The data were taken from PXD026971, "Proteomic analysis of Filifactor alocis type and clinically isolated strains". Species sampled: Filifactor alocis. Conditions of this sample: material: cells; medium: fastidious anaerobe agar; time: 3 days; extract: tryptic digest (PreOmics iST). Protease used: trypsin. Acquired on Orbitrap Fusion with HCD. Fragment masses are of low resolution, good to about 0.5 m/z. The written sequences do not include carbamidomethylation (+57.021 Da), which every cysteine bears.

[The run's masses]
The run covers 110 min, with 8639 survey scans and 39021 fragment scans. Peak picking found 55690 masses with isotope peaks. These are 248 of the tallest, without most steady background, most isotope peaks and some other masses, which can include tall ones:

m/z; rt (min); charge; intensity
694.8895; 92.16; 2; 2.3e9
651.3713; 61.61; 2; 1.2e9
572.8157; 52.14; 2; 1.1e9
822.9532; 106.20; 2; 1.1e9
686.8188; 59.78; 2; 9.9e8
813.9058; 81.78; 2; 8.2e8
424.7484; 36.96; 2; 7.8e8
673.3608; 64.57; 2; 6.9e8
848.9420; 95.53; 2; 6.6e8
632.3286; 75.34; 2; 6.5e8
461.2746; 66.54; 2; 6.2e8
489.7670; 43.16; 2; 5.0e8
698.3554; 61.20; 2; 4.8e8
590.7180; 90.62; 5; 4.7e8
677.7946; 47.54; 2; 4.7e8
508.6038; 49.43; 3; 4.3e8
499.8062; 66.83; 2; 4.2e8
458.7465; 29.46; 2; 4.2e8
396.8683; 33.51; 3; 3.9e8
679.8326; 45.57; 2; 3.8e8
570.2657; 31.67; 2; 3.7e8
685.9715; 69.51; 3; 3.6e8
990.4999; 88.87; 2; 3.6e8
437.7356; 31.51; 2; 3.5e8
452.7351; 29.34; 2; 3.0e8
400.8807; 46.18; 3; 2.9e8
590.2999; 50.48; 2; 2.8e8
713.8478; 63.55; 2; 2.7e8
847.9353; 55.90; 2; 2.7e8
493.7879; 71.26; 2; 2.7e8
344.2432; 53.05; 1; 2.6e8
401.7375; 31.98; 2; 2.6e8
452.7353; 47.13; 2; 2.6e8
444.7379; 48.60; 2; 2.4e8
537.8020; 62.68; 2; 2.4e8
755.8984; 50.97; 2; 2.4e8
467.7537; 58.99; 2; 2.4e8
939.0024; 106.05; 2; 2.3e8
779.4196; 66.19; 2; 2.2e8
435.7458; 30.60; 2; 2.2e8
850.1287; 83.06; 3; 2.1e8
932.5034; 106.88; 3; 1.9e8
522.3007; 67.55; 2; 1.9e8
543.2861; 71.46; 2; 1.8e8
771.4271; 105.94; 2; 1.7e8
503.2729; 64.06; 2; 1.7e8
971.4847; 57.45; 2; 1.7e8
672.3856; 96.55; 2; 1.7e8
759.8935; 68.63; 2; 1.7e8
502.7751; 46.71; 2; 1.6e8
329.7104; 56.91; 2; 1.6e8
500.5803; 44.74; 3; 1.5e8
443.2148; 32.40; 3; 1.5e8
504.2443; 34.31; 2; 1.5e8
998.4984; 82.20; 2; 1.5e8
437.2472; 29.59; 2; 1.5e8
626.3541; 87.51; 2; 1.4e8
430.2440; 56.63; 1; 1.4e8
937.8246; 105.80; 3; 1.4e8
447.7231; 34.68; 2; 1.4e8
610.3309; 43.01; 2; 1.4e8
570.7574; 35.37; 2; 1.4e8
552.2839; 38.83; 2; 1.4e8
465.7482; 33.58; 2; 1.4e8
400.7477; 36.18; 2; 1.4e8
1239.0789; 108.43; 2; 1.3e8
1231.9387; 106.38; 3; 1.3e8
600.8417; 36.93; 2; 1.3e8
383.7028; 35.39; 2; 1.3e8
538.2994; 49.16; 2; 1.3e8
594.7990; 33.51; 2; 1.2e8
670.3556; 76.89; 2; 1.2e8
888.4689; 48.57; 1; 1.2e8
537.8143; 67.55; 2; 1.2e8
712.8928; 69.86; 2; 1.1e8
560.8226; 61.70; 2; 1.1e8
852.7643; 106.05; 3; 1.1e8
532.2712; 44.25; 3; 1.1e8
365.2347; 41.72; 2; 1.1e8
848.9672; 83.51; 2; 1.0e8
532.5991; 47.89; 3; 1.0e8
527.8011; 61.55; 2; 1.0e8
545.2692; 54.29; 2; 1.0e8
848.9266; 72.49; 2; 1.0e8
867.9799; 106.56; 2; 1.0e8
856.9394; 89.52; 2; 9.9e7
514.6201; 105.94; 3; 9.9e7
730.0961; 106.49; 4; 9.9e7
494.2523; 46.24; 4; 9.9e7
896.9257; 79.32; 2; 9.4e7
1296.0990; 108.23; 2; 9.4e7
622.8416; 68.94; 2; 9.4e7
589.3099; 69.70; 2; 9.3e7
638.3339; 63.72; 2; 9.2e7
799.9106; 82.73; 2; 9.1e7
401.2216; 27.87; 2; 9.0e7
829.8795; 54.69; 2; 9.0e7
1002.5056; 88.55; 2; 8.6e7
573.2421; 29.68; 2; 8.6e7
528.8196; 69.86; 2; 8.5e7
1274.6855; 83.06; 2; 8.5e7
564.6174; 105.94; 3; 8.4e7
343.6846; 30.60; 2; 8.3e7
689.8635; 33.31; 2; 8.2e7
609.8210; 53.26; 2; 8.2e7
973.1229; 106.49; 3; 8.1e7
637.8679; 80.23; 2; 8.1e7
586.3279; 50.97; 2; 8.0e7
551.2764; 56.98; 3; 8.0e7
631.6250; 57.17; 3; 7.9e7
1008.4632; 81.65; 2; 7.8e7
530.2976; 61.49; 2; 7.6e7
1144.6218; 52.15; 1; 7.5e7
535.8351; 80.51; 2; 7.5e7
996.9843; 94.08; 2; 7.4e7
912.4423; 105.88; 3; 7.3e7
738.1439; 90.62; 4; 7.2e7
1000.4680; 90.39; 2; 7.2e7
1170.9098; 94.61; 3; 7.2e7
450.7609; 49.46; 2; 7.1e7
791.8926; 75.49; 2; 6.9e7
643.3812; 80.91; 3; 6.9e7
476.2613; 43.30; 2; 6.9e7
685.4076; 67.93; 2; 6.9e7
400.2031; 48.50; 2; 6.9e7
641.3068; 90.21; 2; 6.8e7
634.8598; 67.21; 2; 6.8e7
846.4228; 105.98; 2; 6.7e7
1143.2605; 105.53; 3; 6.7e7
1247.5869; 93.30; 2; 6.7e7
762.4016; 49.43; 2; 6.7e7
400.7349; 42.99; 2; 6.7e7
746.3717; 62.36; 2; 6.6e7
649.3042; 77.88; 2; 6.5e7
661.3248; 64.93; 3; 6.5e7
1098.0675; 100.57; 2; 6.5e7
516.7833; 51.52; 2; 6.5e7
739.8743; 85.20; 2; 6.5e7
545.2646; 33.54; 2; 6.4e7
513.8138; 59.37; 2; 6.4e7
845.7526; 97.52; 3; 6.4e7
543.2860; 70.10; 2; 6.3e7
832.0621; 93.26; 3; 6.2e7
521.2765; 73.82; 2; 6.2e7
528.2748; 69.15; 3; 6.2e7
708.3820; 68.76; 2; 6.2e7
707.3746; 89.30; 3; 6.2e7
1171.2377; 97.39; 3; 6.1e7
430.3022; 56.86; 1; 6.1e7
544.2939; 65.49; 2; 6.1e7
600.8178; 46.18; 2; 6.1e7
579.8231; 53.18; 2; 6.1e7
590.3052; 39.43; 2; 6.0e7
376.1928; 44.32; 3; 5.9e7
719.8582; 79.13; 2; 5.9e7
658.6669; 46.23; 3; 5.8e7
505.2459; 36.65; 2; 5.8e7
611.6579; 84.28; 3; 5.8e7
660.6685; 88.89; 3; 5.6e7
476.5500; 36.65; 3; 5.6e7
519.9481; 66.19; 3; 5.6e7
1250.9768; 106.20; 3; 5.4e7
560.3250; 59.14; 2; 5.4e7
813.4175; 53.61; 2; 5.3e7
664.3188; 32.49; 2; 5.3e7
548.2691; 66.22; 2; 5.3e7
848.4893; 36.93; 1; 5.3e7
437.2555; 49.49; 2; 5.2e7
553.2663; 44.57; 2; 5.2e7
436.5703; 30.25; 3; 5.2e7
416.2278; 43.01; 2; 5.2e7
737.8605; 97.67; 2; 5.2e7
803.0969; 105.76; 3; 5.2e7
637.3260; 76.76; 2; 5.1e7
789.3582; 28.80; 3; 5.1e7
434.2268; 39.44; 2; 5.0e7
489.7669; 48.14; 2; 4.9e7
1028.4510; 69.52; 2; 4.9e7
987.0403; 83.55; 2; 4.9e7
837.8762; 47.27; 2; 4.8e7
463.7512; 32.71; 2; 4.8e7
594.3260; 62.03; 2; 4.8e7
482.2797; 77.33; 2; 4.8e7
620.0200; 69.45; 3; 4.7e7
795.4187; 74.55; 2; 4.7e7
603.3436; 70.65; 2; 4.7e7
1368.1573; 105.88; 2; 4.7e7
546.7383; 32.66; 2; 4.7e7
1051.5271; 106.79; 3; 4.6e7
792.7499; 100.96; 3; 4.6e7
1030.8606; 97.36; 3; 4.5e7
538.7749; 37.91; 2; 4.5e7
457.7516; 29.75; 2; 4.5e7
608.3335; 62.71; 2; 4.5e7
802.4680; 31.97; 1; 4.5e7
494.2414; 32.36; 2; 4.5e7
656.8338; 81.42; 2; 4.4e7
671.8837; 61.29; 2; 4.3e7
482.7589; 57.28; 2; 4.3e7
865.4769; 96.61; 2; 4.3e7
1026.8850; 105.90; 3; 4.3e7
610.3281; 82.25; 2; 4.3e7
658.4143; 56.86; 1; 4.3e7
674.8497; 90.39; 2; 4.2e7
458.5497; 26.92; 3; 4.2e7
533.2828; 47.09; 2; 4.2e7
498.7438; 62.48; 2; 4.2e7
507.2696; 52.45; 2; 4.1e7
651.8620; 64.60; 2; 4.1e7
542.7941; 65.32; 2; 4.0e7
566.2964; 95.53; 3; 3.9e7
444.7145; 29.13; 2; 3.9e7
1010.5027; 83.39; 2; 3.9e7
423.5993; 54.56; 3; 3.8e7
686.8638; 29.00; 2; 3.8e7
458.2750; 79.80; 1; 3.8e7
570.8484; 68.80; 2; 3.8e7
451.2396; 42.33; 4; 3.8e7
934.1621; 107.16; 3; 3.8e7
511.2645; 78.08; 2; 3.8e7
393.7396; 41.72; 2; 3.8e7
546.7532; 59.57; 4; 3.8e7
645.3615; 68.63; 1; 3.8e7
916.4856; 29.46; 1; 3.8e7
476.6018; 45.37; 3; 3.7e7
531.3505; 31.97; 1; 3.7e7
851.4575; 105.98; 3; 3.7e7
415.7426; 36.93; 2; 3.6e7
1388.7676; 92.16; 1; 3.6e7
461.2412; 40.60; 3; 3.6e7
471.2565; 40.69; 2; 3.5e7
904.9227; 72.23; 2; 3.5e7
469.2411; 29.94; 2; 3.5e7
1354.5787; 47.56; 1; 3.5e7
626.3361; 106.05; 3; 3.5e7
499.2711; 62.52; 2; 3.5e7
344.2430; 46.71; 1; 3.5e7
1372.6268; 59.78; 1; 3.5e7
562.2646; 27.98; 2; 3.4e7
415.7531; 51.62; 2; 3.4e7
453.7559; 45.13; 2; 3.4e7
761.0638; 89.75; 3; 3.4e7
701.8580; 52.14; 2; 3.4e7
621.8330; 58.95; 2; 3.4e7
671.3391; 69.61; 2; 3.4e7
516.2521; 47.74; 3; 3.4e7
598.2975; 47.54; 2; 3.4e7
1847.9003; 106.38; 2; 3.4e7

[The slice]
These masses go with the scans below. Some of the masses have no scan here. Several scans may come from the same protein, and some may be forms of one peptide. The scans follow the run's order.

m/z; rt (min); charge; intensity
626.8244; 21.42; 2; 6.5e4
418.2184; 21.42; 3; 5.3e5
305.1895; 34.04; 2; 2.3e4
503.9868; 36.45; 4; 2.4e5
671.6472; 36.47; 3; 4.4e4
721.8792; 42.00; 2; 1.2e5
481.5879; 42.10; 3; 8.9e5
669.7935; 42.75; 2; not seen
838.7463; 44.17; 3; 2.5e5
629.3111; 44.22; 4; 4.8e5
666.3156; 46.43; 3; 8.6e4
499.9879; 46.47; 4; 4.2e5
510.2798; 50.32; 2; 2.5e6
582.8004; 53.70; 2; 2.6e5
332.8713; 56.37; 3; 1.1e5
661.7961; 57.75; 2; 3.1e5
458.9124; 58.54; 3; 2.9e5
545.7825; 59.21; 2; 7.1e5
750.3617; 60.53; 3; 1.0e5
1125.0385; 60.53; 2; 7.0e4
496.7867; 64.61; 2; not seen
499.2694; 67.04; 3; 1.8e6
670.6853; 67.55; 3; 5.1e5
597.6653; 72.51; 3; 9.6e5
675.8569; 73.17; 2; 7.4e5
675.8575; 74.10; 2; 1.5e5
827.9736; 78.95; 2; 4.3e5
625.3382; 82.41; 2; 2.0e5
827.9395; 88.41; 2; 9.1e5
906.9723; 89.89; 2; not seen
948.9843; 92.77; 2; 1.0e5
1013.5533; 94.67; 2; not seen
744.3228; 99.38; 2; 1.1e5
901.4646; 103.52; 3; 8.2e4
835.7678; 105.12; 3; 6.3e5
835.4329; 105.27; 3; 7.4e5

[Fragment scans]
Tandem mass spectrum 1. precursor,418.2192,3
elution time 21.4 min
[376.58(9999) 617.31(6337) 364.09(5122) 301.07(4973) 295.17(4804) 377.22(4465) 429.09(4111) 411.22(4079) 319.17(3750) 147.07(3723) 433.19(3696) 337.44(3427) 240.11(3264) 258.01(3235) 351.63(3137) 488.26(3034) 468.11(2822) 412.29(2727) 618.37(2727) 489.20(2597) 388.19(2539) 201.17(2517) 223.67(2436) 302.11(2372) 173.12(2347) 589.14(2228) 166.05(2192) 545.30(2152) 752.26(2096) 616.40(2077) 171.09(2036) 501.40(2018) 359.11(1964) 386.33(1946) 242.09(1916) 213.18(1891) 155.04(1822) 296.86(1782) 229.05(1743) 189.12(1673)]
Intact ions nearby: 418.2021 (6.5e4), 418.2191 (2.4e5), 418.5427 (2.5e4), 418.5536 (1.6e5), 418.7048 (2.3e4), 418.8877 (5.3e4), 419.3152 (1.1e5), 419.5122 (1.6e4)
Shortlist: {"YHQAHDILQK": "99%"}
What each peak is:
147.07: y(1)
213.18: b(5)+++
301.07: b(2)
319.17: b(5)++
364.09: y(9)+++
376.58: b(6)++
377.22: y(6)++
388.19: y(3)
429.09: b(3)
433.19: b(7)++
501.40: y(4)
616.40: y(5)
752.26: b(6)

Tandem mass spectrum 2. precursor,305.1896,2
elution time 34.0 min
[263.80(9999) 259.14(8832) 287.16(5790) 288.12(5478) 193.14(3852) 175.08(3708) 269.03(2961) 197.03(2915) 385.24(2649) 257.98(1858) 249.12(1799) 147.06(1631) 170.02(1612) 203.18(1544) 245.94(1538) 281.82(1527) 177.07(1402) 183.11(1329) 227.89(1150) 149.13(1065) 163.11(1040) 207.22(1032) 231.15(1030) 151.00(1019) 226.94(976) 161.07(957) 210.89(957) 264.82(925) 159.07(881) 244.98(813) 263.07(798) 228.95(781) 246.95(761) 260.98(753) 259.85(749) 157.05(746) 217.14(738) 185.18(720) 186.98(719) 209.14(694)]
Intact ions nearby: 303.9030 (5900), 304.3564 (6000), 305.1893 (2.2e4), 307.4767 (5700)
Shortlist: unidentified

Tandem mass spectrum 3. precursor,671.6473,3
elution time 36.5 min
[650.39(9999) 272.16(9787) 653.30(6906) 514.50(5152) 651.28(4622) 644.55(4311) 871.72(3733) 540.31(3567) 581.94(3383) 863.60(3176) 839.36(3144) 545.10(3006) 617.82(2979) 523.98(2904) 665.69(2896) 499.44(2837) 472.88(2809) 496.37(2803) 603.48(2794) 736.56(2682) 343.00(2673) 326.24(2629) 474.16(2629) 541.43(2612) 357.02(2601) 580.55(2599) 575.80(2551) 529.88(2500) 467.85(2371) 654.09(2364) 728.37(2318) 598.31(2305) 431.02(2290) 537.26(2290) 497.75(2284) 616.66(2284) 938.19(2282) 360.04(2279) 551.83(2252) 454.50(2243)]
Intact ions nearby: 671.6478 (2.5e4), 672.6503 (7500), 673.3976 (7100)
Shortlist: {"TSQSNHEGVFQM(ox)HLEPR": "90%"}
What each peak is:
272.16: y(2)
326.24: y(5)++
496.37: y(4)-H2O
499.44: y(12)+++
514.50: y(4)
537.26: y(8)++ or y(13)+++
665.69: p-H2O+++
871.72: b(15)++

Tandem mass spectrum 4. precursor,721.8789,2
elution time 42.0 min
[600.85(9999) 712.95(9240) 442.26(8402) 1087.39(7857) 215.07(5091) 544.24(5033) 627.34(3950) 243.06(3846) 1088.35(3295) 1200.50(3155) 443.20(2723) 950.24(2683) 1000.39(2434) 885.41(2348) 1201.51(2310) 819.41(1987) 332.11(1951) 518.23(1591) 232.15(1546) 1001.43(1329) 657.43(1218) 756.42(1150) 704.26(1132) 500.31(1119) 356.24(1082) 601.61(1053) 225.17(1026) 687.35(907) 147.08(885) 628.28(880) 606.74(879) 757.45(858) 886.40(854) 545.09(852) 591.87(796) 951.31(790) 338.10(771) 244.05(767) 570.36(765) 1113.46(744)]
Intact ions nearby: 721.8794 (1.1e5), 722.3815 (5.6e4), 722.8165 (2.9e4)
Shortlist: {"EILSDEEGKPIGR": "99%"}
What each peak is:
215.07: a(2)
225.17: b(2)-H2O
232.15: y(2)
243.06: b(2)
338.10: b(3)-H2O
356.24: b(3)
442.26: y(4)
544.24: y(10)++
570.36: y(5)
591.87: y(11)-H2O++
600.85: y(11)++
627.34: y(6)
628.28: y(6) isotope
657.43: y(12)++
687.35: b(6)
712.95: p-H2O++
756.42: y(7)
885.41: y(8)
886.40: y(8) isotope
1000.39: y(9)
1001.43: b(9)
1087.39: y(10)
1088.35: y(10) isotope
1200.50: y(11)
1201.51: y(11) isotope

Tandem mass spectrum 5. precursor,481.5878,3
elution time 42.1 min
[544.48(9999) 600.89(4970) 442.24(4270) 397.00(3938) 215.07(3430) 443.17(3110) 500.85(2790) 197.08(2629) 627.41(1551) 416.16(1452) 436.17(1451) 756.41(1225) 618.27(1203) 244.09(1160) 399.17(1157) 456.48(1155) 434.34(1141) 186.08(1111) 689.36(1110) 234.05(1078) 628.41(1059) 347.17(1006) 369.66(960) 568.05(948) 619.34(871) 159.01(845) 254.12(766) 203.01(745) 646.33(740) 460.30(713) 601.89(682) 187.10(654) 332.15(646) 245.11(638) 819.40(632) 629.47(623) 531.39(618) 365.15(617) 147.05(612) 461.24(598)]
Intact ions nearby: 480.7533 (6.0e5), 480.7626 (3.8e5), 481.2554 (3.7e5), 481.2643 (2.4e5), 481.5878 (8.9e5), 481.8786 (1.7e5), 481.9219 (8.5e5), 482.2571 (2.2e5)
Same neutral mass as scan 4, at another charge and at about the same time. Recurring here: that scan's y(4), y(6), y(7), y(10)++ and y(11)++.
Shortlist: {"EILSDEEGKPIGR": "99%"}
What each peak is:
215.07: a(2)
369.66: y(7)-H2O++
434.34: y(8)-H2O++
442.24: y(4)
500.85: y(9)++
544.48: y(10)++
600.89: y(11)++
627.41: y(6)
756.41: y(7)

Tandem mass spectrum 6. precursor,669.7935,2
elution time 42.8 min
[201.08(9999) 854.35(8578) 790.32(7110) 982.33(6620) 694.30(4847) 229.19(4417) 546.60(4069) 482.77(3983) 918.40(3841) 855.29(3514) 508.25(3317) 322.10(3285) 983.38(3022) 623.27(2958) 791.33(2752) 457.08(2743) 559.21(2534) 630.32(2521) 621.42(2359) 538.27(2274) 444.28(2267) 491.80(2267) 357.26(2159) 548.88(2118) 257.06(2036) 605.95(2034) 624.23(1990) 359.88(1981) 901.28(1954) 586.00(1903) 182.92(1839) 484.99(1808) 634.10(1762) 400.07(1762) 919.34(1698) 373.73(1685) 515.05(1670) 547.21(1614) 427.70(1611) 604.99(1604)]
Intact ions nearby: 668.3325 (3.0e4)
Shortlist: {"DLQQCADSVM(ox)R": "99%"}
What each peak is:
201.08: a(2)
229.19: b(2)
322.10: y(2)
357.26: b(3)
427.70: y(7)++
491.80: y(8)++
508.25: y(4)
623.27: y(5)
694.30: y(6)
854.35: y(7)
855.29: y(7) isotope
901.28: b(8)-NH3
918.40: b(8)
919.34: b(8) isotope
982.33: y(8)
983.38: y(8) isotope

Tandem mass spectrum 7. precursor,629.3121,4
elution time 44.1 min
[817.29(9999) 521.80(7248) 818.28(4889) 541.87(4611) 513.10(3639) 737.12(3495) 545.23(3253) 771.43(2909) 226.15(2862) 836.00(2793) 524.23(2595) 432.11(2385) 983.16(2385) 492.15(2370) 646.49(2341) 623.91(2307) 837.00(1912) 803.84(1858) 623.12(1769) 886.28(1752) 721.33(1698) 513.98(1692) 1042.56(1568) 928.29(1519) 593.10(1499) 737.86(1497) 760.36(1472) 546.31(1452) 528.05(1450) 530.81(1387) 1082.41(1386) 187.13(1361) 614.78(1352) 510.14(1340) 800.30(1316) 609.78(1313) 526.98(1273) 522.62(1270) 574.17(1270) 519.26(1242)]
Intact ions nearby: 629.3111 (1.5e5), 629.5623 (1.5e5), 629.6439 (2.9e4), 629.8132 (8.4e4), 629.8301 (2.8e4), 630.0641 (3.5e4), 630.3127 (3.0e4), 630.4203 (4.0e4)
Shortlist: {"HKEETTEQVYLNPQGNTIQER": "99%"}
What each peak is:
432.11: y(3)
492.15: b(8)++
521.80: y(9)++
524.23: b(4)
541.87: b(9)++
545.23: y(4)
546.31: y(4) isotope
623.12: b(10)++
646.49: y(5)
737.12: b(12)++
737.86: b(19)+++
760.36: y(6)
800.30: y(7)-NH3
817.29: y(7)
818.28: y(7) isotope
928.29: y(8)-NH3
1042.56: y(9)
1082.41: b(9)

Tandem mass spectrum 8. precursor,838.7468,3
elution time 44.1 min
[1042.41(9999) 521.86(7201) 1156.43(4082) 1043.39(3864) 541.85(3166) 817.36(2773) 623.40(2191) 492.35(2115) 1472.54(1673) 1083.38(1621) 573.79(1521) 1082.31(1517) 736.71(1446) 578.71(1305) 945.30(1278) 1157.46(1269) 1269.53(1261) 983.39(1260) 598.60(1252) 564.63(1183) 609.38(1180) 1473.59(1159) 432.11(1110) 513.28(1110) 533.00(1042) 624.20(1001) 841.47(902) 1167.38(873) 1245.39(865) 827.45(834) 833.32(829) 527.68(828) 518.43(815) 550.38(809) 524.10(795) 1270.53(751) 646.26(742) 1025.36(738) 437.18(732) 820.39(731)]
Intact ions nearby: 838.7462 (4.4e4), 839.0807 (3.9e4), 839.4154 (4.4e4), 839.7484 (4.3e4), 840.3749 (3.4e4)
Same neutral mass as scan 7, in a different charge state and at about the same time. Shared peaks include scan 7's b(9)++, b(10)++, b(12)++, y(3), y(5), y(7), y(9) and y(9)++.
Shortlist: {"HKEETTEQVYLNPQGNTIQER": "99%"}
What each peak is:
432.11: y(3)
492.35: b(8)++
521.86: y(9)++
524.10: b(4)
541.85: b(9)++
578.71: y(10)++
623.40: b(10)++
646.26: y(5)
736.71: b(12)++
817.36: y(7)
945.30: y(8)
983.39: b(8)
1025.36: y(9)-NH3
1042.41: y(9)
1043.39: y(9) isotope
1082.31: b(9)
1156.43: y(10)
1157.46: y(10) isotope
1245.39: b(10)
1269.53: y(11)
1270.53: y(11) isotope
1472.54: b(12)
1473.59: b(12) isotope

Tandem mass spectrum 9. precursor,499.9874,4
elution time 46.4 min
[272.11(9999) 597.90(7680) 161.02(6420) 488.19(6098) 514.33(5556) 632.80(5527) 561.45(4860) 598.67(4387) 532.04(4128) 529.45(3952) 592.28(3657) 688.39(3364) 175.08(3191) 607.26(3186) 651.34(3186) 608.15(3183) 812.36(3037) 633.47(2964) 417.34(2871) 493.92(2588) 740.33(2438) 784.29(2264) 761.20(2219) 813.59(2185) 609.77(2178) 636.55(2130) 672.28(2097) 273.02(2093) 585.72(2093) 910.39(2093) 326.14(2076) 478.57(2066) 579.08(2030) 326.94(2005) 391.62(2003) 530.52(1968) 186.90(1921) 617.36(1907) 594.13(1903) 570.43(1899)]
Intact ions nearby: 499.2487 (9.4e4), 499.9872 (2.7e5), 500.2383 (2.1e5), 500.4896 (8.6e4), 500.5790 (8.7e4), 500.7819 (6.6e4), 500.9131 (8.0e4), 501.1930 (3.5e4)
Compared with scan 3, this peptide measures about 16.00 Da lighter. The peaks in common include that scan's y(2), y(4) and y(5)++. Shifted by that mass, divided by the ion's charge: that scan's y(12)+++ to 493.92.
Shortlist: {"TSQSNHEGVFQMHLEPR": "99%"}
What each peak is:
161.02: a(2)
175.08: y(1)
272.11: y(2)
326.14: y(5)++
391.62: y(6)++
493.92: y(12)+++
514.33: y(4)
529.45: y(8)++
532.04: y(13)+++
579.08: y(9)++
607.26: y(10)++
632.80: y(16)+++
651.34: y(5)
672.28: y(11)++
740.33: y(12)++
784.29: b(7)
910.39: y(7)

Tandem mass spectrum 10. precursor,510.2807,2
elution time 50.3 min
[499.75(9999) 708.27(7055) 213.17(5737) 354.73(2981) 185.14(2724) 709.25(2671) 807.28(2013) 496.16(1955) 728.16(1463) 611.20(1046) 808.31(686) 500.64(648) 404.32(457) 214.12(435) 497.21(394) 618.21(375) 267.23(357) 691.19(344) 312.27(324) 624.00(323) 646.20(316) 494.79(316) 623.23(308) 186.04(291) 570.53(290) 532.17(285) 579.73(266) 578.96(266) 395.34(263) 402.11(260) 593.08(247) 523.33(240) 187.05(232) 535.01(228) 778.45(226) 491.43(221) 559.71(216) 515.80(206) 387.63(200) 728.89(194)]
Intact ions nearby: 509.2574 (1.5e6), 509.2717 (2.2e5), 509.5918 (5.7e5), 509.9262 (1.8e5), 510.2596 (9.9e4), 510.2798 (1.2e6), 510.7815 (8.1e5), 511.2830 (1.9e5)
Shortlist: {"VLVPDGYTR": "98%"}
What each peak is:
185.14: a(2)
213.17: b(2)
312.27: b(3)
354.73: y(6)++
496.16: y(4)
497.21: y(4) isotope
611.20: y(5)
691.19: y(6)-NH3
708.27: y(6)
709.25: y(6) isotope
807.28: y(7)
808.31: y(7) isotope

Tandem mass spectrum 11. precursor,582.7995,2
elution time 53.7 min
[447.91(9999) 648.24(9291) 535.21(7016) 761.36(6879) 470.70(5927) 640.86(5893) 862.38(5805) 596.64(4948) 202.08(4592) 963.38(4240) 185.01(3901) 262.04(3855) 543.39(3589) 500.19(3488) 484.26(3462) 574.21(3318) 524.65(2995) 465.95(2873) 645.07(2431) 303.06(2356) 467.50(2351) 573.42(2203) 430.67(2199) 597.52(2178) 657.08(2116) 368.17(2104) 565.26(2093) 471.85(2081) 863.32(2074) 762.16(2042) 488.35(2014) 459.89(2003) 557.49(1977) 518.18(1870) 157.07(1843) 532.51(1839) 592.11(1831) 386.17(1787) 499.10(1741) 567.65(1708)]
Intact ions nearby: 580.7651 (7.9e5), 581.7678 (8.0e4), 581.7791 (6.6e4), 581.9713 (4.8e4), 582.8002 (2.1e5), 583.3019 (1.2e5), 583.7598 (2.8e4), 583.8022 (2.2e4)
Shortlist: {"SNTTLICLDK": "99%"}
What each peak is:
185.01: b(2)-NH3
202.08: b(2)
262.04: y(2)
303.06: b(3)
386.17: b(4)-H2O
499.10: b(5)-H2O
500.19: b(5)-NH3
518.18: y(4)-NH3
535.21: y(4)
574.21: p-H2O++
648.24: y(5)
761.36: y(6)
762.16: y(6) isotope
862.38: y(7)
863.32: y(7) isotope
963.38: y(8)

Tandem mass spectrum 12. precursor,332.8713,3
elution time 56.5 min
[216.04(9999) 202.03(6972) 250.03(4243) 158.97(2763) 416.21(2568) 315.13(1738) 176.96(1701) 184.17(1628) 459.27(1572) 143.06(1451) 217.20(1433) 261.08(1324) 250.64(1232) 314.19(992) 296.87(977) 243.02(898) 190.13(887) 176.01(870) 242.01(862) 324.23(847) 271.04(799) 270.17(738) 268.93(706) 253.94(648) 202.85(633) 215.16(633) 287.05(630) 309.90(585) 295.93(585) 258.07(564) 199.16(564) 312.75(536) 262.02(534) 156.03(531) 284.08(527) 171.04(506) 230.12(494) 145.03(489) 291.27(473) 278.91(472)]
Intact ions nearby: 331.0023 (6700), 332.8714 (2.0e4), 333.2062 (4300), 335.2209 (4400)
Shortlist: unassigned

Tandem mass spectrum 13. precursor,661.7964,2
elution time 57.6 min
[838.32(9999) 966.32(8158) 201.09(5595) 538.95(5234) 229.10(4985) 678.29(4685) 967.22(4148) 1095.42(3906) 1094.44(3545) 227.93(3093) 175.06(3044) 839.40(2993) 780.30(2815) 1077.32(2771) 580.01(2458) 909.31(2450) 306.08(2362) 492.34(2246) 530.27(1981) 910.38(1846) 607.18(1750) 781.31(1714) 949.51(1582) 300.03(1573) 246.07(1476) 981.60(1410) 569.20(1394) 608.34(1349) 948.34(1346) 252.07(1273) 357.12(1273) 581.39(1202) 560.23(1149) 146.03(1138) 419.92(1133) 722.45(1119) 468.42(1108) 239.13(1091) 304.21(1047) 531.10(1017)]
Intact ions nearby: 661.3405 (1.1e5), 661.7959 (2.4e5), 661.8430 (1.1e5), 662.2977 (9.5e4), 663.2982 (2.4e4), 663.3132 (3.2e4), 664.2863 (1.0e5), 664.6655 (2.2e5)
Against scan 6, this peptide measures about 15.99 Da lighter. Shared peaks include that scan's b(2) and b(3). Shifted by that mass: that scan's y(2) to 306.08, y(4) to 492.34, y(5) to 607.18, y(6) to 678.29, y(7) to 838.32.
Shortlist: {"DLQQCADSVMR": "99%"}
What each peak is:
175.06: y(1)
201.09: a(2)
229.10: b(2)
304.21: y(5)++
306.08: y(2)
357.12: b(3)
419.92: y(7)++
492.34: y(4)
607.18: y(5)
678.29: y(6)
838.32: y(7)
839.40: y(7) isotope
948.34: y(8)-H2O
966.32: y(8)
967.22: y(8) isotope
1077.32: y(9)-NH3
1094.44: y(9)

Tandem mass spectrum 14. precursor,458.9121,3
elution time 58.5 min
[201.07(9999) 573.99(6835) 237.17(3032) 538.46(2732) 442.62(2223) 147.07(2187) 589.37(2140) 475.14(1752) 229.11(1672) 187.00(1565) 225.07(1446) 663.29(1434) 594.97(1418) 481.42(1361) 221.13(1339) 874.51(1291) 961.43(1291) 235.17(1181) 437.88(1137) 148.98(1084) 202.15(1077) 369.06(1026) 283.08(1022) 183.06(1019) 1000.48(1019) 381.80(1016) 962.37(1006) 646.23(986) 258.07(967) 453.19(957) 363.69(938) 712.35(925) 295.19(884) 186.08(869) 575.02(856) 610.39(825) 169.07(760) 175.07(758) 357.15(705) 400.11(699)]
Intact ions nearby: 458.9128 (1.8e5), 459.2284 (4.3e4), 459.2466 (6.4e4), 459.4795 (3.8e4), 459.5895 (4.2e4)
Shortlist: {"DLANSLDRITEK": "90%"}
What each peak is:
147.07: y(1)
201.07: a(2)
229.11: b(2)
258.07: y(2)-H2O
437.88: y(7)++
453.19: p-H2O+++
481.42: y(8)++
538.46: y(9)++
573.99: y(10)++
646.23: y(5)
874.51: y(7)
961.43: y(8)
962.37: y(8) isotope

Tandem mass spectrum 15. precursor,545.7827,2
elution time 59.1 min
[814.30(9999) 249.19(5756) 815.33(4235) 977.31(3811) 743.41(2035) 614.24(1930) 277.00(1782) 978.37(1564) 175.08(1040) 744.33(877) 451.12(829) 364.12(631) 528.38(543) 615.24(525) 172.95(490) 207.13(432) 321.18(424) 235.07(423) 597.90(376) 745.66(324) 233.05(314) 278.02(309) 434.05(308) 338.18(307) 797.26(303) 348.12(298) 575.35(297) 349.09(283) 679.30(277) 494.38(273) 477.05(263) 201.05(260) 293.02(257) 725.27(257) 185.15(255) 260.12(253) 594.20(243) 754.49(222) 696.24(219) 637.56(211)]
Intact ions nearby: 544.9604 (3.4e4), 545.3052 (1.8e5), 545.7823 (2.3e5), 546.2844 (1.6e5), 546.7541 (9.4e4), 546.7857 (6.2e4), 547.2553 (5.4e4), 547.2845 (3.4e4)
Shortlist: {"IYAEYLYR": "99%"}
What each peak is:
175.08: y(1)
249.19: a(2)
277.00: b(2)
321.18: y(2)-NH3
338.18: y(2)
348.12: b(3)
451.12: y(3)
477.05: b(4)
614.24: y(4)
615.24: y(4) isotope
743.41: y(5)
744.33: y(5) isotope
797.26: y(6)-NH3
814.30: y(6)
815.33: y(6) isotope
977.31: y(7)
978.37: y(7) isotope

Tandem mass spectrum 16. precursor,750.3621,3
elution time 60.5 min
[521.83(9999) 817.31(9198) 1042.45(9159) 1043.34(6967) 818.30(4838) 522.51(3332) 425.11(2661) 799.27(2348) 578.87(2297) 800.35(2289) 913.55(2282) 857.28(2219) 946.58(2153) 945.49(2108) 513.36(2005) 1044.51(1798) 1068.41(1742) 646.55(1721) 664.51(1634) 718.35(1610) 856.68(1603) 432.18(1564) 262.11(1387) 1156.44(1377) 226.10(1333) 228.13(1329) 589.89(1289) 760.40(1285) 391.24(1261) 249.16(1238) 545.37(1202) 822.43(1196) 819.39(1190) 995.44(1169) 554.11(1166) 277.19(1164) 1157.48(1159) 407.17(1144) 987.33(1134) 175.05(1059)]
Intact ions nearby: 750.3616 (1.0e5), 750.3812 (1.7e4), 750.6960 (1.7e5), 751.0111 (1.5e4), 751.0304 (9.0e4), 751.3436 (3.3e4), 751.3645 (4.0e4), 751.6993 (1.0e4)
Relative to scan 8, this peptide measures about 265.15 Da lighter. Recurring here: that scan's y(3), y(5), y(9), y(9)++, y(10) and y(10)++. Moved by the same mass: that scan's b(8) to 718.35 (b(6) here).
Shortlist: {"EETTEQVYLNPQGNTIQER": "99%"}
What each peak is:
175.05: y(1)
432.18: y(3)
521.83: y(9)++
545.37: y(4)
578.87: y(10)++
646.55: y(5)
718.35: b(6)
760.40: y(6)
799.27: b(7)-H2O or y(7)-H2O
817.31: y(7) or b(7)
945.49: y(8) or y(16)++
1042.45: y(9)
1043.34: y(9) isotope
1156.44: y(10)
1157.48: y(10) isotope

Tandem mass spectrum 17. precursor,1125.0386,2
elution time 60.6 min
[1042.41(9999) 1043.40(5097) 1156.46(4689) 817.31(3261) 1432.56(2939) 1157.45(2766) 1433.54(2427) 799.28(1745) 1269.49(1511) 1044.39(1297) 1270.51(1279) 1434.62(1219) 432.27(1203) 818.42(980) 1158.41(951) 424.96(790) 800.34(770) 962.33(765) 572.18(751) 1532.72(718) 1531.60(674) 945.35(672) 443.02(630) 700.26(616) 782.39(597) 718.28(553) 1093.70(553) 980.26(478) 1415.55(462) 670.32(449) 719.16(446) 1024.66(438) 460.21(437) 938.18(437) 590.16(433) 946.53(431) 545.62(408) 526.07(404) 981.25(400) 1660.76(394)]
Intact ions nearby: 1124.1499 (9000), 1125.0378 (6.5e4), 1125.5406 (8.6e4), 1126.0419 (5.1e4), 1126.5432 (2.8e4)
Same neutral mass as scan 16, in a different charge state and at about the same time. Shared peaks include that scan's b(6), y(3), y(9) and y(10).
Shortlist: {"EETTEQVYLNPQGNTIQER": "99%"}
What each peak is:
432.27: y(3)
443.02: b(4)-H2O
572.18: b(5)-H2O
590.16: b(5)
700.26: b(6)-H2O
718.28: b(6)
799.28: b(7)-H2O or y(7)-H2O
817.31: y(7)
818.42: y(7) isotope
945.35: y(8)
946.53: y(8) isotope
962.33: b(8)-H2O
980.26: b(8)
1042.41: y(9)
1043.40: y(9) isotope
1156.46: y(10)
1157.45: y(10) isotope
1269.49: y(11)
1270.51: y(11) isotope
1432.56: b(12) or y(12)
1531.60: y(13)
1532.72: y(13) isotope

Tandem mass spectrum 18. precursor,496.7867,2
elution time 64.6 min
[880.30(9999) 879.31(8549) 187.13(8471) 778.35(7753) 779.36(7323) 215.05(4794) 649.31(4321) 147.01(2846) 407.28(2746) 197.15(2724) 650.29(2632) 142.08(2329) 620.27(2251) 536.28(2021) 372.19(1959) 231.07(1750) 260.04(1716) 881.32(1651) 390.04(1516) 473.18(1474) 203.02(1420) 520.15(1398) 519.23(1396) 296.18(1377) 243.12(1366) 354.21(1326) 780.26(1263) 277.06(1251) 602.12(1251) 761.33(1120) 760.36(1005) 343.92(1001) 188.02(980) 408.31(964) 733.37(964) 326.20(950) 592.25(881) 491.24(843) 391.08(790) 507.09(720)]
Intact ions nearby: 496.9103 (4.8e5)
Shortlist: {"ITEIEFIK": "99%"}
What each peak is:
147.01: y(1)
187.13: a(2)
197.15: b(2)-H2O
215.05: b(2)
243.12: y(2)-NH3
260.04: y(2)
407.28: y(3)
408.31: y(3) isotope
519.23: y(4)-NH3
536.28: y(4)
649.31: y(5)
733.37: b(6)
760.36: y(6)-H2O
761.33: y(6)-NH3
778.35: y(6)
879.31: y(7)

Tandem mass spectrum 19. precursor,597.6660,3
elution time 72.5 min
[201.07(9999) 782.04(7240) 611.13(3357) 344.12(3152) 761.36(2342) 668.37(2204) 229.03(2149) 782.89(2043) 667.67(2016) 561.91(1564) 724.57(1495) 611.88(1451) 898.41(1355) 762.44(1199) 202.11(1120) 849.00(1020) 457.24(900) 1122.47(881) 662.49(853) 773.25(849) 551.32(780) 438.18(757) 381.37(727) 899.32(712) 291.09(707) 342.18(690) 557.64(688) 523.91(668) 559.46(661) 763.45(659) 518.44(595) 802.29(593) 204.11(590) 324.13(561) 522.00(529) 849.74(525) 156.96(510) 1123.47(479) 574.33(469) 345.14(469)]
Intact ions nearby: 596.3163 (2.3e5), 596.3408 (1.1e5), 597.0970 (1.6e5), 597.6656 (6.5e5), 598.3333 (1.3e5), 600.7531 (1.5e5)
Shortlist: {"DIDLIVSHHPIIFSGK": "99%"}
What each peak is:
201.07: a(2)
204.11: y(2)
229.03: b(2)
291.09: y(3)
344.12: b(3)
381.37: y(7)++
438.18: y(4)
457.24: b(4)
518.44: y(9)++
551.32: y(5)
559.46: y(15)+++
561.91: y(10)++
611.13: y(11)++
667.67: y(12)++
724.57: y(13)++
761.36: y(7)
762.44: y(7) isotope
782.04: y(14)++
898.41: y(8)
899.32: y(8) isotope
1122.47: y(10)
1123.47: y(10) isotope

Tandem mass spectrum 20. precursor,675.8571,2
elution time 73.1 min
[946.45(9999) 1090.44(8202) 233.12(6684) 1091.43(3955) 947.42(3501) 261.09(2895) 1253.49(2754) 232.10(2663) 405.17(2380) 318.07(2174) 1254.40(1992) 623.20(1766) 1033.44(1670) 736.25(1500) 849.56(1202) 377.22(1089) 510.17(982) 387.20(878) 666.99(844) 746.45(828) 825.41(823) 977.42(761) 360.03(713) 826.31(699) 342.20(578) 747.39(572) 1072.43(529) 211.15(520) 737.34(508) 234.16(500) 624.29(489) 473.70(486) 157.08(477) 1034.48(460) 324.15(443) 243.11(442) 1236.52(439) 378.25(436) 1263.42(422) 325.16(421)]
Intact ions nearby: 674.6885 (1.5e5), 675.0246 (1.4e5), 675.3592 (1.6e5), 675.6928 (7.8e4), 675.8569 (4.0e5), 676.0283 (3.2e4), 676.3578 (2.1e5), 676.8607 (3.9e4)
Shortlist: {"PYGSPILLYDGR": "99%"}
What each peak is:
157.08: y(1)-H2O
232.10: y(2)
233.12: a(2)
243.11: b(2)-H2O
261.09: b(2)
318.07: b(3)
377.22: a(4)
387.20: b(4)-H2O
405.17: b(4)
473.70: y(8)++
510.17: y(4)
623.20: y(5)
624.29: y(5) isotope
666.99: p-H2O++
736.25: y(6)
737.34: y(6) isotope
849.56: y(7)
946.45: y(8)
947.42: y(8) isotope
1033.44: y(9)
1034.48: y(9) isotope
1072.43: y(10)-H2O
1090.44: y(10)
1091.43: y(10) isotope
1236.52: y(11)-NH3
1253.49: y(11)
1254.40: y(11) isotope

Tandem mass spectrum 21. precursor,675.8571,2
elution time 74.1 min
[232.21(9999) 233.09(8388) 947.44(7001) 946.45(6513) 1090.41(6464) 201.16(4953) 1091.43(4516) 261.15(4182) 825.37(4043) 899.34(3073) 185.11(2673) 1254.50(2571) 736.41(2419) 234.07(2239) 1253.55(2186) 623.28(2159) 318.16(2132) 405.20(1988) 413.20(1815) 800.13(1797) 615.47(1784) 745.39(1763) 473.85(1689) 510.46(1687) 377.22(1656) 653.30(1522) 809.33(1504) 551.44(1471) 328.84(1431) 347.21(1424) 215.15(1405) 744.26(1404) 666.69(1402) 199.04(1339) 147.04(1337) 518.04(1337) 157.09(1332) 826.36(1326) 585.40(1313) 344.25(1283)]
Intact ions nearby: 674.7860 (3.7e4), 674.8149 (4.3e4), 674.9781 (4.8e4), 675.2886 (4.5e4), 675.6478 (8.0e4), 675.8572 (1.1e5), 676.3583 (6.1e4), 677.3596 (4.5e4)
Same precursor as scan 20. Shared peaks include scan 20's y(2), y(4), y(5), y(6), y(8), y(8)++, y(10) and y(11).
Shortlist: {"PYGSPILLYDGR": "99%"}
What each peak is:
157.09: y(1)-H2O
215.15: y(2)-NH3
232.21: y(2)
261.15: b(2)
318.16: b(3)
347.21: y(3)
377.22: a(4)
405.20: b(4)
473.85: y(8)++
510.46: y(4)
615.47: b(6)
623.28: y(5)
666.69: p-H2O++
736.41: y(6)
946.45: y(8)
1090.41: y(10)
1091.43: y(10) isotope
1253.55: y(11)

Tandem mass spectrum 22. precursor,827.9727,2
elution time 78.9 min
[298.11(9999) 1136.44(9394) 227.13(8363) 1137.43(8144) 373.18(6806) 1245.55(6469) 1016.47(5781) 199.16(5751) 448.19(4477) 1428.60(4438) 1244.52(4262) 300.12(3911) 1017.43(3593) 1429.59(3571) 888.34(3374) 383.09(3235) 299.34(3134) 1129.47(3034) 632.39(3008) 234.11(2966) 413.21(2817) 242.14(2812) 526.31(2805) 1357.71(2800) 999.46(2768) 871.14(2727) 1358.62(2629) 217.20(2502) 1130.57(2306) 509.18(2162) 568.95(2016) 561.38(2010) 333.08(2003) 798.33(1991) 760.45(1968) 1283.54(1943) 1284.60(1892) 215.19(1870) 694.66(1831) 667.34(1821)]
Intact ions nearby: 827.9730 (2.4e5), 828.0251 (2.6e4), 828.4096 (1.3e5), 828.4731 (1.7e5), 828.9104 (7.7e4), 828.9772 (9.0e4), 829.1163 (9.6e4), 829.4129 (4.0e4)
Shortlist: {"LIAIDIQQQAIDVSK": "99%"}
What each peak is:
199.16: a(2)
227.13: b(2)
234.11: y(2)
298.11: b(3)
333.08: y(3)
448.19: y(4)
509.18: y(9)++ or b(5)-NH3
526.31: b(5)
561.38: y(5)
632.39: y(6)
760.45: y(7)
888.34: y(8)
999.46: y(9)-NH3
1016.47: y(9)
1017.43: y(9) isotope
1129.47: y(10)
1130.57: y(10) isotope
1244.52: y(11)
1357.71: y(12)
1358.62: y(12) isotope
1428.60: y(13)
1429.59: y(13) isotope

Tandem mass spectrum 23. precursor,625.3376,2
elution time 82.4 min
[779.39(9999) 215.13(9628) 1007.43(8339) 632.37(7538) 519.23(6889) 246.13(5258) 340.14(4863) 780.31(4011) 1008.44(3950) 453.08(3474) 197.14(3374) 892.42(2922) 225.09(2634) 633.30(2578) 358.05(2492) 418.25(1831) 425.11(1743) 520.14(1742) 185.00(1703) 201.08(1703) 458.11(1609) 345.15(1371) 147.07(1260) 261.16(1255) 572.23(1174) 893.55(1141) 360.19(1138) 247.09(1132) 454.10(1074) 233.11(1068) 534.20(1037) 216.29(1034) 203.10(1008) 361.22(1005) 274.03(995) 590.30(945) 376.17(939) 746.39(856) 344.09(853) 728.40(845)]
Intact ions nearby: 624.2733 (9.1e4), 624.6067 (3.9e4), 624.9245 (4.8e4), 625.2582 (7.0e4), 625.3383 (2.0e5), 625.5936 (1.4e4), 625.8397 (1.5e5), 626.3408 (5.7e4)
Shortlist: {"EIDLFITGDVK": "99%"}
What each peak is:
147.07: y(1)
215.13: a(2)
225.09: b(2)-H2O
246.13: y(2)
340.14: b(3)-H2O
344.09: y(3)-NH3
358.05: b(3)
418.25: y(4)
453.08: b(4)-H2O
454.10: b(4)-H2O isotope
519.23: y(5)
520.14: y(5) isotope
590.30: a(5)
632.37: y(6)
633.30: y(6) isotope
779.39: y(7)
780.31: y(7) isotope
892.42: y(8)
893.55: y(8) isotope
1007.43: y(9)
1008.44: y(9) isotope

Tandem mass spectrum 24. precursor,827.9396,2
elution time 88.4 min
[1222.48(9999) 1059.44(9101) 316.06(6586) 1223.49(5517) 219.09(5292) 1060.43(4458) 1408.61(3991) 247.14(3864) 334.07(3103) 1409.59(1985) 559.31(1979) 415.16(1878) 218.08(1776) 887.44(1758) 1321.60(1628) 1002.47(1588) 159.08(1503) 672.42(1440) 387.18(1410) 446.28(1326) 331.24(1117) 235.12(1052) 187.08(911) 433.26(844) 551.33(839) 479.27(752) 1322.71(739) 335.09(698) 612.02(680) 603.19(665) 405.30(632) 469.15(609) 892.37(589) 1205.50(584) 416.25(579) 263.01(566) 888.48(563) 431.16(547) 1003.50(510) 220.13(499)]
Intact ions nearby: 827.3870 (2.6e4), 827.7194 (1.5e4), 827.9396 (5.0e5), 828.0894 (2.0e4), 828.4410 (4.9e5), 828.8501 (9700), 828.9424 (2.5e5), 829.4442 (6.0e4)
Shortlist: {"VFSVYGDNTILDIAK": "99%"}
What each peak is:
218.08: y(2)
219.09: a(2)
247.14: b(2)
316.06: b(3)-H2O
331.24: y(3)
334.07: b(3)
387.18: y(7)++
405.30: a(4)
415.16: b(4)-H2O
416.25: b(4)-H2O isotope
433.26: b(4)
446.28: y(4)
559.31: y(5)
612.02: y(11)++
672.42: y(6)
887.44: y(8)
888.48: y(8) isotope
1002.47: y(9)
1003.50: y(9) isotope
1059.44: y(10)
1060.43: y(10) isotope
1205.50: y(11)-NH3
1222.48: y(11)
1223.49: y(11) isotope
1321.60: y(12)
1322.71: y(12) isotope
1408.61: y(13)
1409.59: y(13) isotope

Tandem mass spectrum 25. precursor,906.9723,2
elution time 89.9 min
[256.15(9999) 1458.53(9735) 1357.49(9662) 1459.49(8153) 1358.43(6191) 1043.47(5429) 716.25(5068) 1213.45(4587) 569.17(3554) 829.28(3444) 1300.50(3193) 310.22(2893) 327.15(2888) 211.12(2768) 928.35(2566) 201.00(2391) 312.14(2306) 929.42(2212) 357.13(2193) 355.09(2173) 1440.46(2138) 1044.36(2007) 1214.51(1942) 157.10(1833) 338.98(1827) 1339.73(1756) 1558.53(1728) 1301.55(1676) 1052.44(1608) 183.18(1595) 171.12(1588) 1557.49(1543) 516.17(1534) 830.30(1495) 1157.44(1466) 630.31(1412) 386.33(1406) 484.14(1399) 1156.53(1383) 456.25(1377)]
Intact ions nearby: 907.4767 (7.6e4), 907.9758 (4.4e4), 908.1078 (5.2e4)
Shortlist: {"VGVVTGSGIDVLFGSDYK": "99%"}
What each peak is:
157.10: b(2)
256.15: b(3)
310.22: y(2)
327.15: a(4)
355.09: b(4)
456.25: b(5)
569.17: y(5)
716.25: y(6)
829.28: y(7)
830.30: y(7) isotope
928.35: y(8)
1043.47: y(9)
1044.36: y(9) isotope
1156.53: y(10)
1213.45: y(11)
1214.51: y(11) isotope
1300.50: y(12)
1357.49: y(13)
1358.43: y(13) isotope
1458.53: y(14)
1459.49: y(14) isotope

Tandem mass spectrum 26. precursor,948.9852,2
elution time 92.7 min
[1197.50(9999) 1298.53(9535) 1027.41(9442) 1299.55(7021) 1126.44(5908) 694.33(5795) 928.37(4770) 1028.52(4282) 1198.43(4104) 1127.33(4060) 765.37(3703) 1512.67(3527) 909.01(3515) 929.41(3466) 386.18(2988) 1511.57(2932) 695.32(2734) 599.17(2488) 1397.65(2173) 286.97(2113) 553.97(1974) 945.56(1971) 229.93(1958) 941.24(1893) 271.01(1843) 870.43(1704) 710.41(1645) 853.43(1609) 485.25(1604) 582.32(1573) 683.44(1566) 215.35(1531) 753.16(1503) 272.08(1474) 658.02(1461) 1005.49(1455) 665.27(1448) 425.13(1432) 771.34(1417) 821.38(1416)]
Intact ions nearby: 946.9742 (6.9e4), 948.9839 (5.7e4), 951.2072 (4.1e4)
Shortlist: not identified

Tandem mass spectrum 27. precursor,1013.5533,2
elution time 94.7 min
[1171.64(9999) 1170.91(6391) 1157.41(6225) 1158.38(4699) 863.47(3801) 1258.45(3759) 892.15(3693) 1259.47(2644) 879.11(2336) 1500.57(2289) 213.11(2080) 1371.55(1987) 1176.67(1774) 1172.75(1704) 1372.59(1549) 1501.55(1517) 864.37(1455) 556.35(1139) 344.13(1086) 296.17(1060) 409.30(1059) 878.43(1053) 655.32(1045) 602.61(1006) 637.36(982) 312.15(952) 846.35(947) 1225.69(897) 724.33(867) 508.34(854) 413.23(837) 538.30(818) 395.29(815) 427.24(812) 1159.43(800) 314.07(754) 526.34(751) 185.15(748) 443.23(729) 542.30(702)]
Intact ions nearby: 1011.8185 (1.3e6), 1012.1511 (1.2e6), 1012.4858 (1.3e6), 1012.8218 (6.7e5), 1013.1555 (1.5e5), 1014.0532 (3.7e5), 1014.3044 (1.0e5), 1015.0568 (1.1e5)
Shortlist: {"VLVTLEITPDVLQEAEEK": "90%"}
What each peak is:
185.15: a(2)
213.11: b(2)
312.15: b(3)
413.23: b(4)
508.34: b(5)-H2O
526.34: b(5)
637.36: b(6)-H2O
655.32: b(6)
846.35: y(7)
1157.41: y(10)
1158.38: y(10) isotope
1258.45: y(11)
1259.47: y(11) isotope
1371.55: y(12)
1372.59: y(12) isotope
1500.57: y(13)
1501.55: y(13) isotope

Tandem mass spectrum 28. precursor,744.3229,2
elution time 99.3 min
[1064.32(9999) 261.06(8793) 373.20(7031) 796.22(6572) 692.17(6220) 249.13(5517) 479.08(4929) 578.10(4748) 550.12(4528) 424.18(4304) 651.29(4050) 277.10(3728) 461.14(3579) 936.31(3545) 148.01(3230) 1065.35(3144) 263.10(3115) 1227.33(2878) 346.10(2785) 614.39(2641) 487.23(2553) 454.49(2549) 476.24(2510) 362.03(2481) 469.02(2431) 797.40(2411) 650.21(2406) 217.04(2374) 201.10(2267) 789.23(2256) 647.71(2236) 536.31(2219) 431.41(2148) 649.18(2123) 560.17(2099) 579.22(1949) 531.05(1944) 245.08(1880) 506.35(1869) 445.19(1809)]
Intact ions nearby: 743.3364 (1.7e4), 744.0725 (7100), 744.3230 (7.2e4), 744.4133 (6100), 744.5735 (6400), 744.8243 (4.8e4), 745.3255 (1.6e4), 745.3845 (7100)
Shortlist: {"SEM(ox)DVNPFQYLE": "99%"}
What each peak is:
148.01: y(1)
217.04: b(2)
261.06: y(2)
346.10: b(3)-H2O
424.18: y(3)
461.14: b(4)-H2O
479.08: b(4)
550.12: a(5)
560.17: b(5)-H2O
578.10: b(5)
579.22: b(5) isotope
692.17: b(6)
789.23: b(7)
796.22: y(6)
797.40: y(6) isotope
936.31: b(8)
1064.32: b(9)
1065.35: b(9) isotope
1227.33: b(10)

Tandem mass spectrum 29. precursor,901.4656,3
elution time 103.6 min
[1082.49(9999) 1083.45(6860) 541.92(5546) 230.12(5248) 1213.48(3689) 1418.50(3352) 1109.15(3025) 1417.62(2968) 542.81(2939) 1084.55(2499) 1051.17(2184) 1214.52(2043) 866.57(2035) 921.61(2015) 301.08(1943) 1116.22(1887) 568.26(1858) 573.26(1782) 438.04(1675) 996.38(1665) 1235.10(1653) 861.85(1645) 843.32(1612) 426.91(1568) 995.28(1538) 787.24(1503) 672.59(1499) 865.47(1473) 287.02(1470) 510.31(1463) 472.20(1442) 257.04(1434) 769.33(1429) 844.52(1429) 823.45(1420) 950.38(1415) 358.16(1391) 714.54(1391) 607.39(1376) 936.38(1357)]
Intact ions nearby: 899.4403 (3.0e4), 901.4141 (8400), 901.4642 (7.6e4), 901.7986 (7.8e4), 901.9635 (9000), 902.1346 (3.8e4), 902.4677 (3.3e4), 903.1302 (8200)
Shortlist: {"NDAGNIQFLLAQGFMPAQEFHLIK": "90%"}
What each peak is:
230.12: b(2)
301.08: b(3)
358.16: b(4)
472.20: b(5)
510.31: y(4)
541.92: y(9)++
568.26: b(6)-NH3
607.39: y(10)++
769.33: y(6)-NH3
843.32: b(8)-NH3
865.47: y(15)++
995.28: y(17)++
1082.49: y(9)
1083.45: y(9) isotope
1116.22: y(19)++
1213.48: y(10)
1214.52: y(10) isotope
1417.62: y(12)

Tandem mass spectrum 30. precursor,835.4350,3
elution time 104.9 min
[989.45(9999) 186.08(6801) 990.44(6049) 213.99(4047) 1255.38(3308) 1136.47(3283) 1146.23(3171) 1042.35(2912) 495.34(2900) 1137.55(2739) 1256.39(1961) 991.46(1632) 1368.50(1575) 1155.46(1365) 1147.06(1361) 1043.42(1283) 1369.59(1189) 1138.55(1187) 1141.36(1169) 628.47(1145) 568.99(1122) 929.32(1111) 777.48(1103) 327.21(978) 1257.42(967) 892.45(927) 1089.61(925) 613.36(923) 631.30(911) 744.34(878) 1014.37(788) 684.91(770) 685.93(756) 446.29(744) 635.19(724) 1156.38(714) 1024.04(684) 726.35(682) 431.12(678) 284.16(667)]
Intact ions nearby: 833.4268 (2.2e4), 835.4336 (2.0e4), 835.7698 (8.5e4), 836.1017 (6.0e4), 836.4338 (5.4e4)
Shortlist: {"NVIDAGHFGTENIFPDAFLSLVK": "90%"}
What each peak is:
186.08: a(2)
213.99: b(2)
327.21: b(3)
446.29: y(4)
495.34: y(9)++
568.99: y(10)++
628.47: b(12)++
684.91: b(13)++
777.48: y(7)
892.45: y(8)
989.45: y(9)
990.44: y(9) isotope
1089.61: y(20)++
1136.47: y(10)
1137.55: y(10) isotope
1141.36: b(11)
1146.23: y(21)++
1255.38: b(12)
1256.39: b(12) isotope
1368.50: b(13)
1369.59: b(13) isotope

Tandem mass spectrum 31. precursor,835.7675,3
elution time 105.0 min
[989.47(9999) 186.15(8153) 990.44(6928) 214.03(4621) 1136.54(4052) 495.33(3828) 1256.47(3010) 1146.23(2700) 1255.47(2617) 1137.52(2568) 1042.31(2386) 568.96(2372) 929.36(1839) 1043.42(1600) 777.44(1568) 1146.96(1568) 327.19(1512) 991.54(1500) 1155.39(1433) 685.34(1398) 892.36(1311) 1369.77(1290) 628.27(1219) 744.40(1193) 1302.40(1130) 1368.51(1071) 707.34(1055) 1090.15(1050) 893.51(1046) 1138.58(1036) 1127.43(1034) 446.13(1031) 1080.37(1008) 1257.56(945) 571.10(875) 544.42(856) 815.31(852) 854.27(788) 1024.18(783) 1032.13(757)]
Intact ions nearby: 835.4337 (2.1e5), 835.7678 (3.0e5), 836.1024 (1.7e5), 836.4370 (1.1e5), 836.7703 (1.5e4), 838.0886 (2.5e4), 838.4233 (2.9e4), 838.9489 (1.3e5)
Shortlist: {"NVIDAGHFGTENIFPDAFLSLVK selected as M+1": "99%"}
What each peak is:
186.15: a(2)
214.03: b(2)
327.19: b(3)
446.13: y(4)
495.33: y(9)++
568.96: y(10)++
571.10: b(11)++
628.27: b(12)++
707.34: b(7)
777.44: y(7)
854.27: b(8)
892.36: y(8)
989.47: y(9)
990.44: y(9) isotope
1032.13: y(19)++
1136.54: y(10)
1137.52: y(10) isotope
1146.23: y(21)++
1255.47: b(12)
1368.51: b(13)

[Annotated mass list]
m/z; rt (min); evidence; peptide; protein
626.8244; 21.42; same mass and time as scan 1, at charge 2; YHQAHDILQK; GTP cyclohydrolase 1 type 2 homolog (D6GSG2)
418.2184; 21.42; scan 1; YHQAHDILQK; GTP cyclohydrolase 1 type 2 homolog (D6GSG2)
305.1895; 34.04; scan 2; unknown; -
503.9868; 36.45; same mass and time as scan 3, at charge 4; TSQSNHEGVFQM(ox)HLEPR; Lipoprotein (D6GQY3)
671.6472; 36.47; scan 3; TSQSNHEGVFQM(ox)HLEPR; Lipoprotein (D6GQY3)
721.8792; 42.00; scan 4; EILSDEEGKPIGR; GTP cyclohydrolase 1 type 2 homolog (D6GSG2)
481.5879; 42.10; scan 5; EILSDEEGKPIGR; GTP cyclohydrolase 1 type 2 homolog (D6GSG2)
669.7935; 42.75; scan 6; DLQQCADSVM(ox)R; Lipoprotein (D6GQY3)
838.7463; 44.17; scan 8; HKEETTEQVYLNPQGNTIQER; Lipoprotein (D6GQY3)
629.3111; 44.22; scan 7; HKEETTEQVYLNPQGNTIQER; Lipoprotein (D6GQY3)
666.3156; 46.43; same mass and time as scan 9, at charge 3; TSQSNHEGVFQMHLEPR; Lipoprotein (D6GQY3)
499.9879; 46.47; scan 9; TSQSNHEGVFQMHLEPR; Lipoprotein (D6GQY3)
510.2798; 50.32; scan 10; VLVPDGYTR; Lipoprotein (D6GQY3)
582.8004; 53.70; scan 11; SNTTLICLDK; rRNA methylase (D6GSQ7)
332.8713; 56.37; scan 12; unknown; -
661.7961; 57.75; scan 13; DLQQCADSVMR; Lipoprotein (D6GQY3)
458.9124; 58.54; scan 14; DLANSLDRITEK; GTP cyclohydrolase 1 type 2 homolog (D6GSG2)
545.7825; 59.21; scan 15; IYAEYLYR; Lipoprotein (D6GQY3)
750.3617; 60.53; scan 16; EETTEQVYLNPQGNTIQER; Lipoprotein (D6GQY3)
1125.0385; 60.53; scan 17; EETTEQVYLNPQGNTIQER; Lipoprotein (D6GQY3)
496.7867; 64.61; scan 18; ITEIEFIK; GTP cyclohydrolase 1 type 2 homolog (D6GSG2)
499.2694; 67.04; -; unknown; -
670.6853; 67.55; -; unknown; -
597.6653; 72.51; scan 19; DIDLIVSHHPIIFSGK; GTP cyclohydrolase 1 type 2 homolog (D6GSG2)
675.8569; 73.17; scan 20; PYGSPILLYDGR; Lipoprotein (D6GQY3)
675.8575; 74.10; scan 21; PYGSPILLYDGR; Lipoprotein (D6GQY3)
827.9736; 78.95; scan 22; LIAIDIQQQAIDVSK; rRNA methylase (D6GSQ7)
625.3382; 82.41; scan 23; EIDLFITGDVK; GTP cyclohydrolase 1 type 2 homolog (D6GSG2)
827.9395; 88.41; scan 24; VFSVYGDNTILDIAK; GTP cyclohydrolase 1 type 2 homolog (D6GSG2)
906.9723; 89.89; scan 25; VGVVTGSGIDVLFGSDYK; GTP cyclohydrolase 1 type 2 homolog (D6GSG2)
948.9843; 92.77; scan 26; unknown; -
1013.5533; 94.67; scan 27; VLVTLEITPDVLQEAEEK; GTP cyclohydrolase 1 type 2 homolog (D6GSG2)
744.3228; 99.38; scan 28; SEM(ox)DVNPFQYLE; GTP cyclohydrolase 1 type 2 homolog (D6GSG2)
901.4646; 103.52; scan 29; NDAGNIQFLLAQGFMPAQEFHLIK; Lipoprotein (D6GQY3)
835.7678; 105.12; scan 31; NVIDAGHFGTENIFPDAFLSLVK selected as M+1; GTP cyclohydrolase 1 type 2 homolog (D6GSG2)
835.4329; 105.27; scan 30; NVIDAGHFGTENIFPDAFLSLVK; GTP cyclohydrolase 1 type 2 homolog (D6GSG2)

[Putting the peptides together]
- Scans 1, 4, 5, 14, 18, 19, 23, 24, 25, 27, 28, 30 and 31: 11 peptides of GTP cyclohydrolase 1 type 2 homolog (HMPREF0389_00520, D6GSG2). These scans cover residues 5-16, 39-72, 123-150, 174-212, 215-237 and 240-259 of its 259 residues.
- Scans 3, 6, 7, 8, 9, 10, 13, 15, 16, 17, 20, 21 and 29: 8 peptides of Lipoprotein (HMPREF0389_01111, D6GQY3). These scans cover residues 26-55, 74-85, 88-123 and 226-249 of its 290 residues.
- Scans 11 and 22: 2 peptides of rRNA methylase (HMPREF0389_01144, D6GSQ7). These scans cover residues 47-61 and 114-123 of its 197 residues.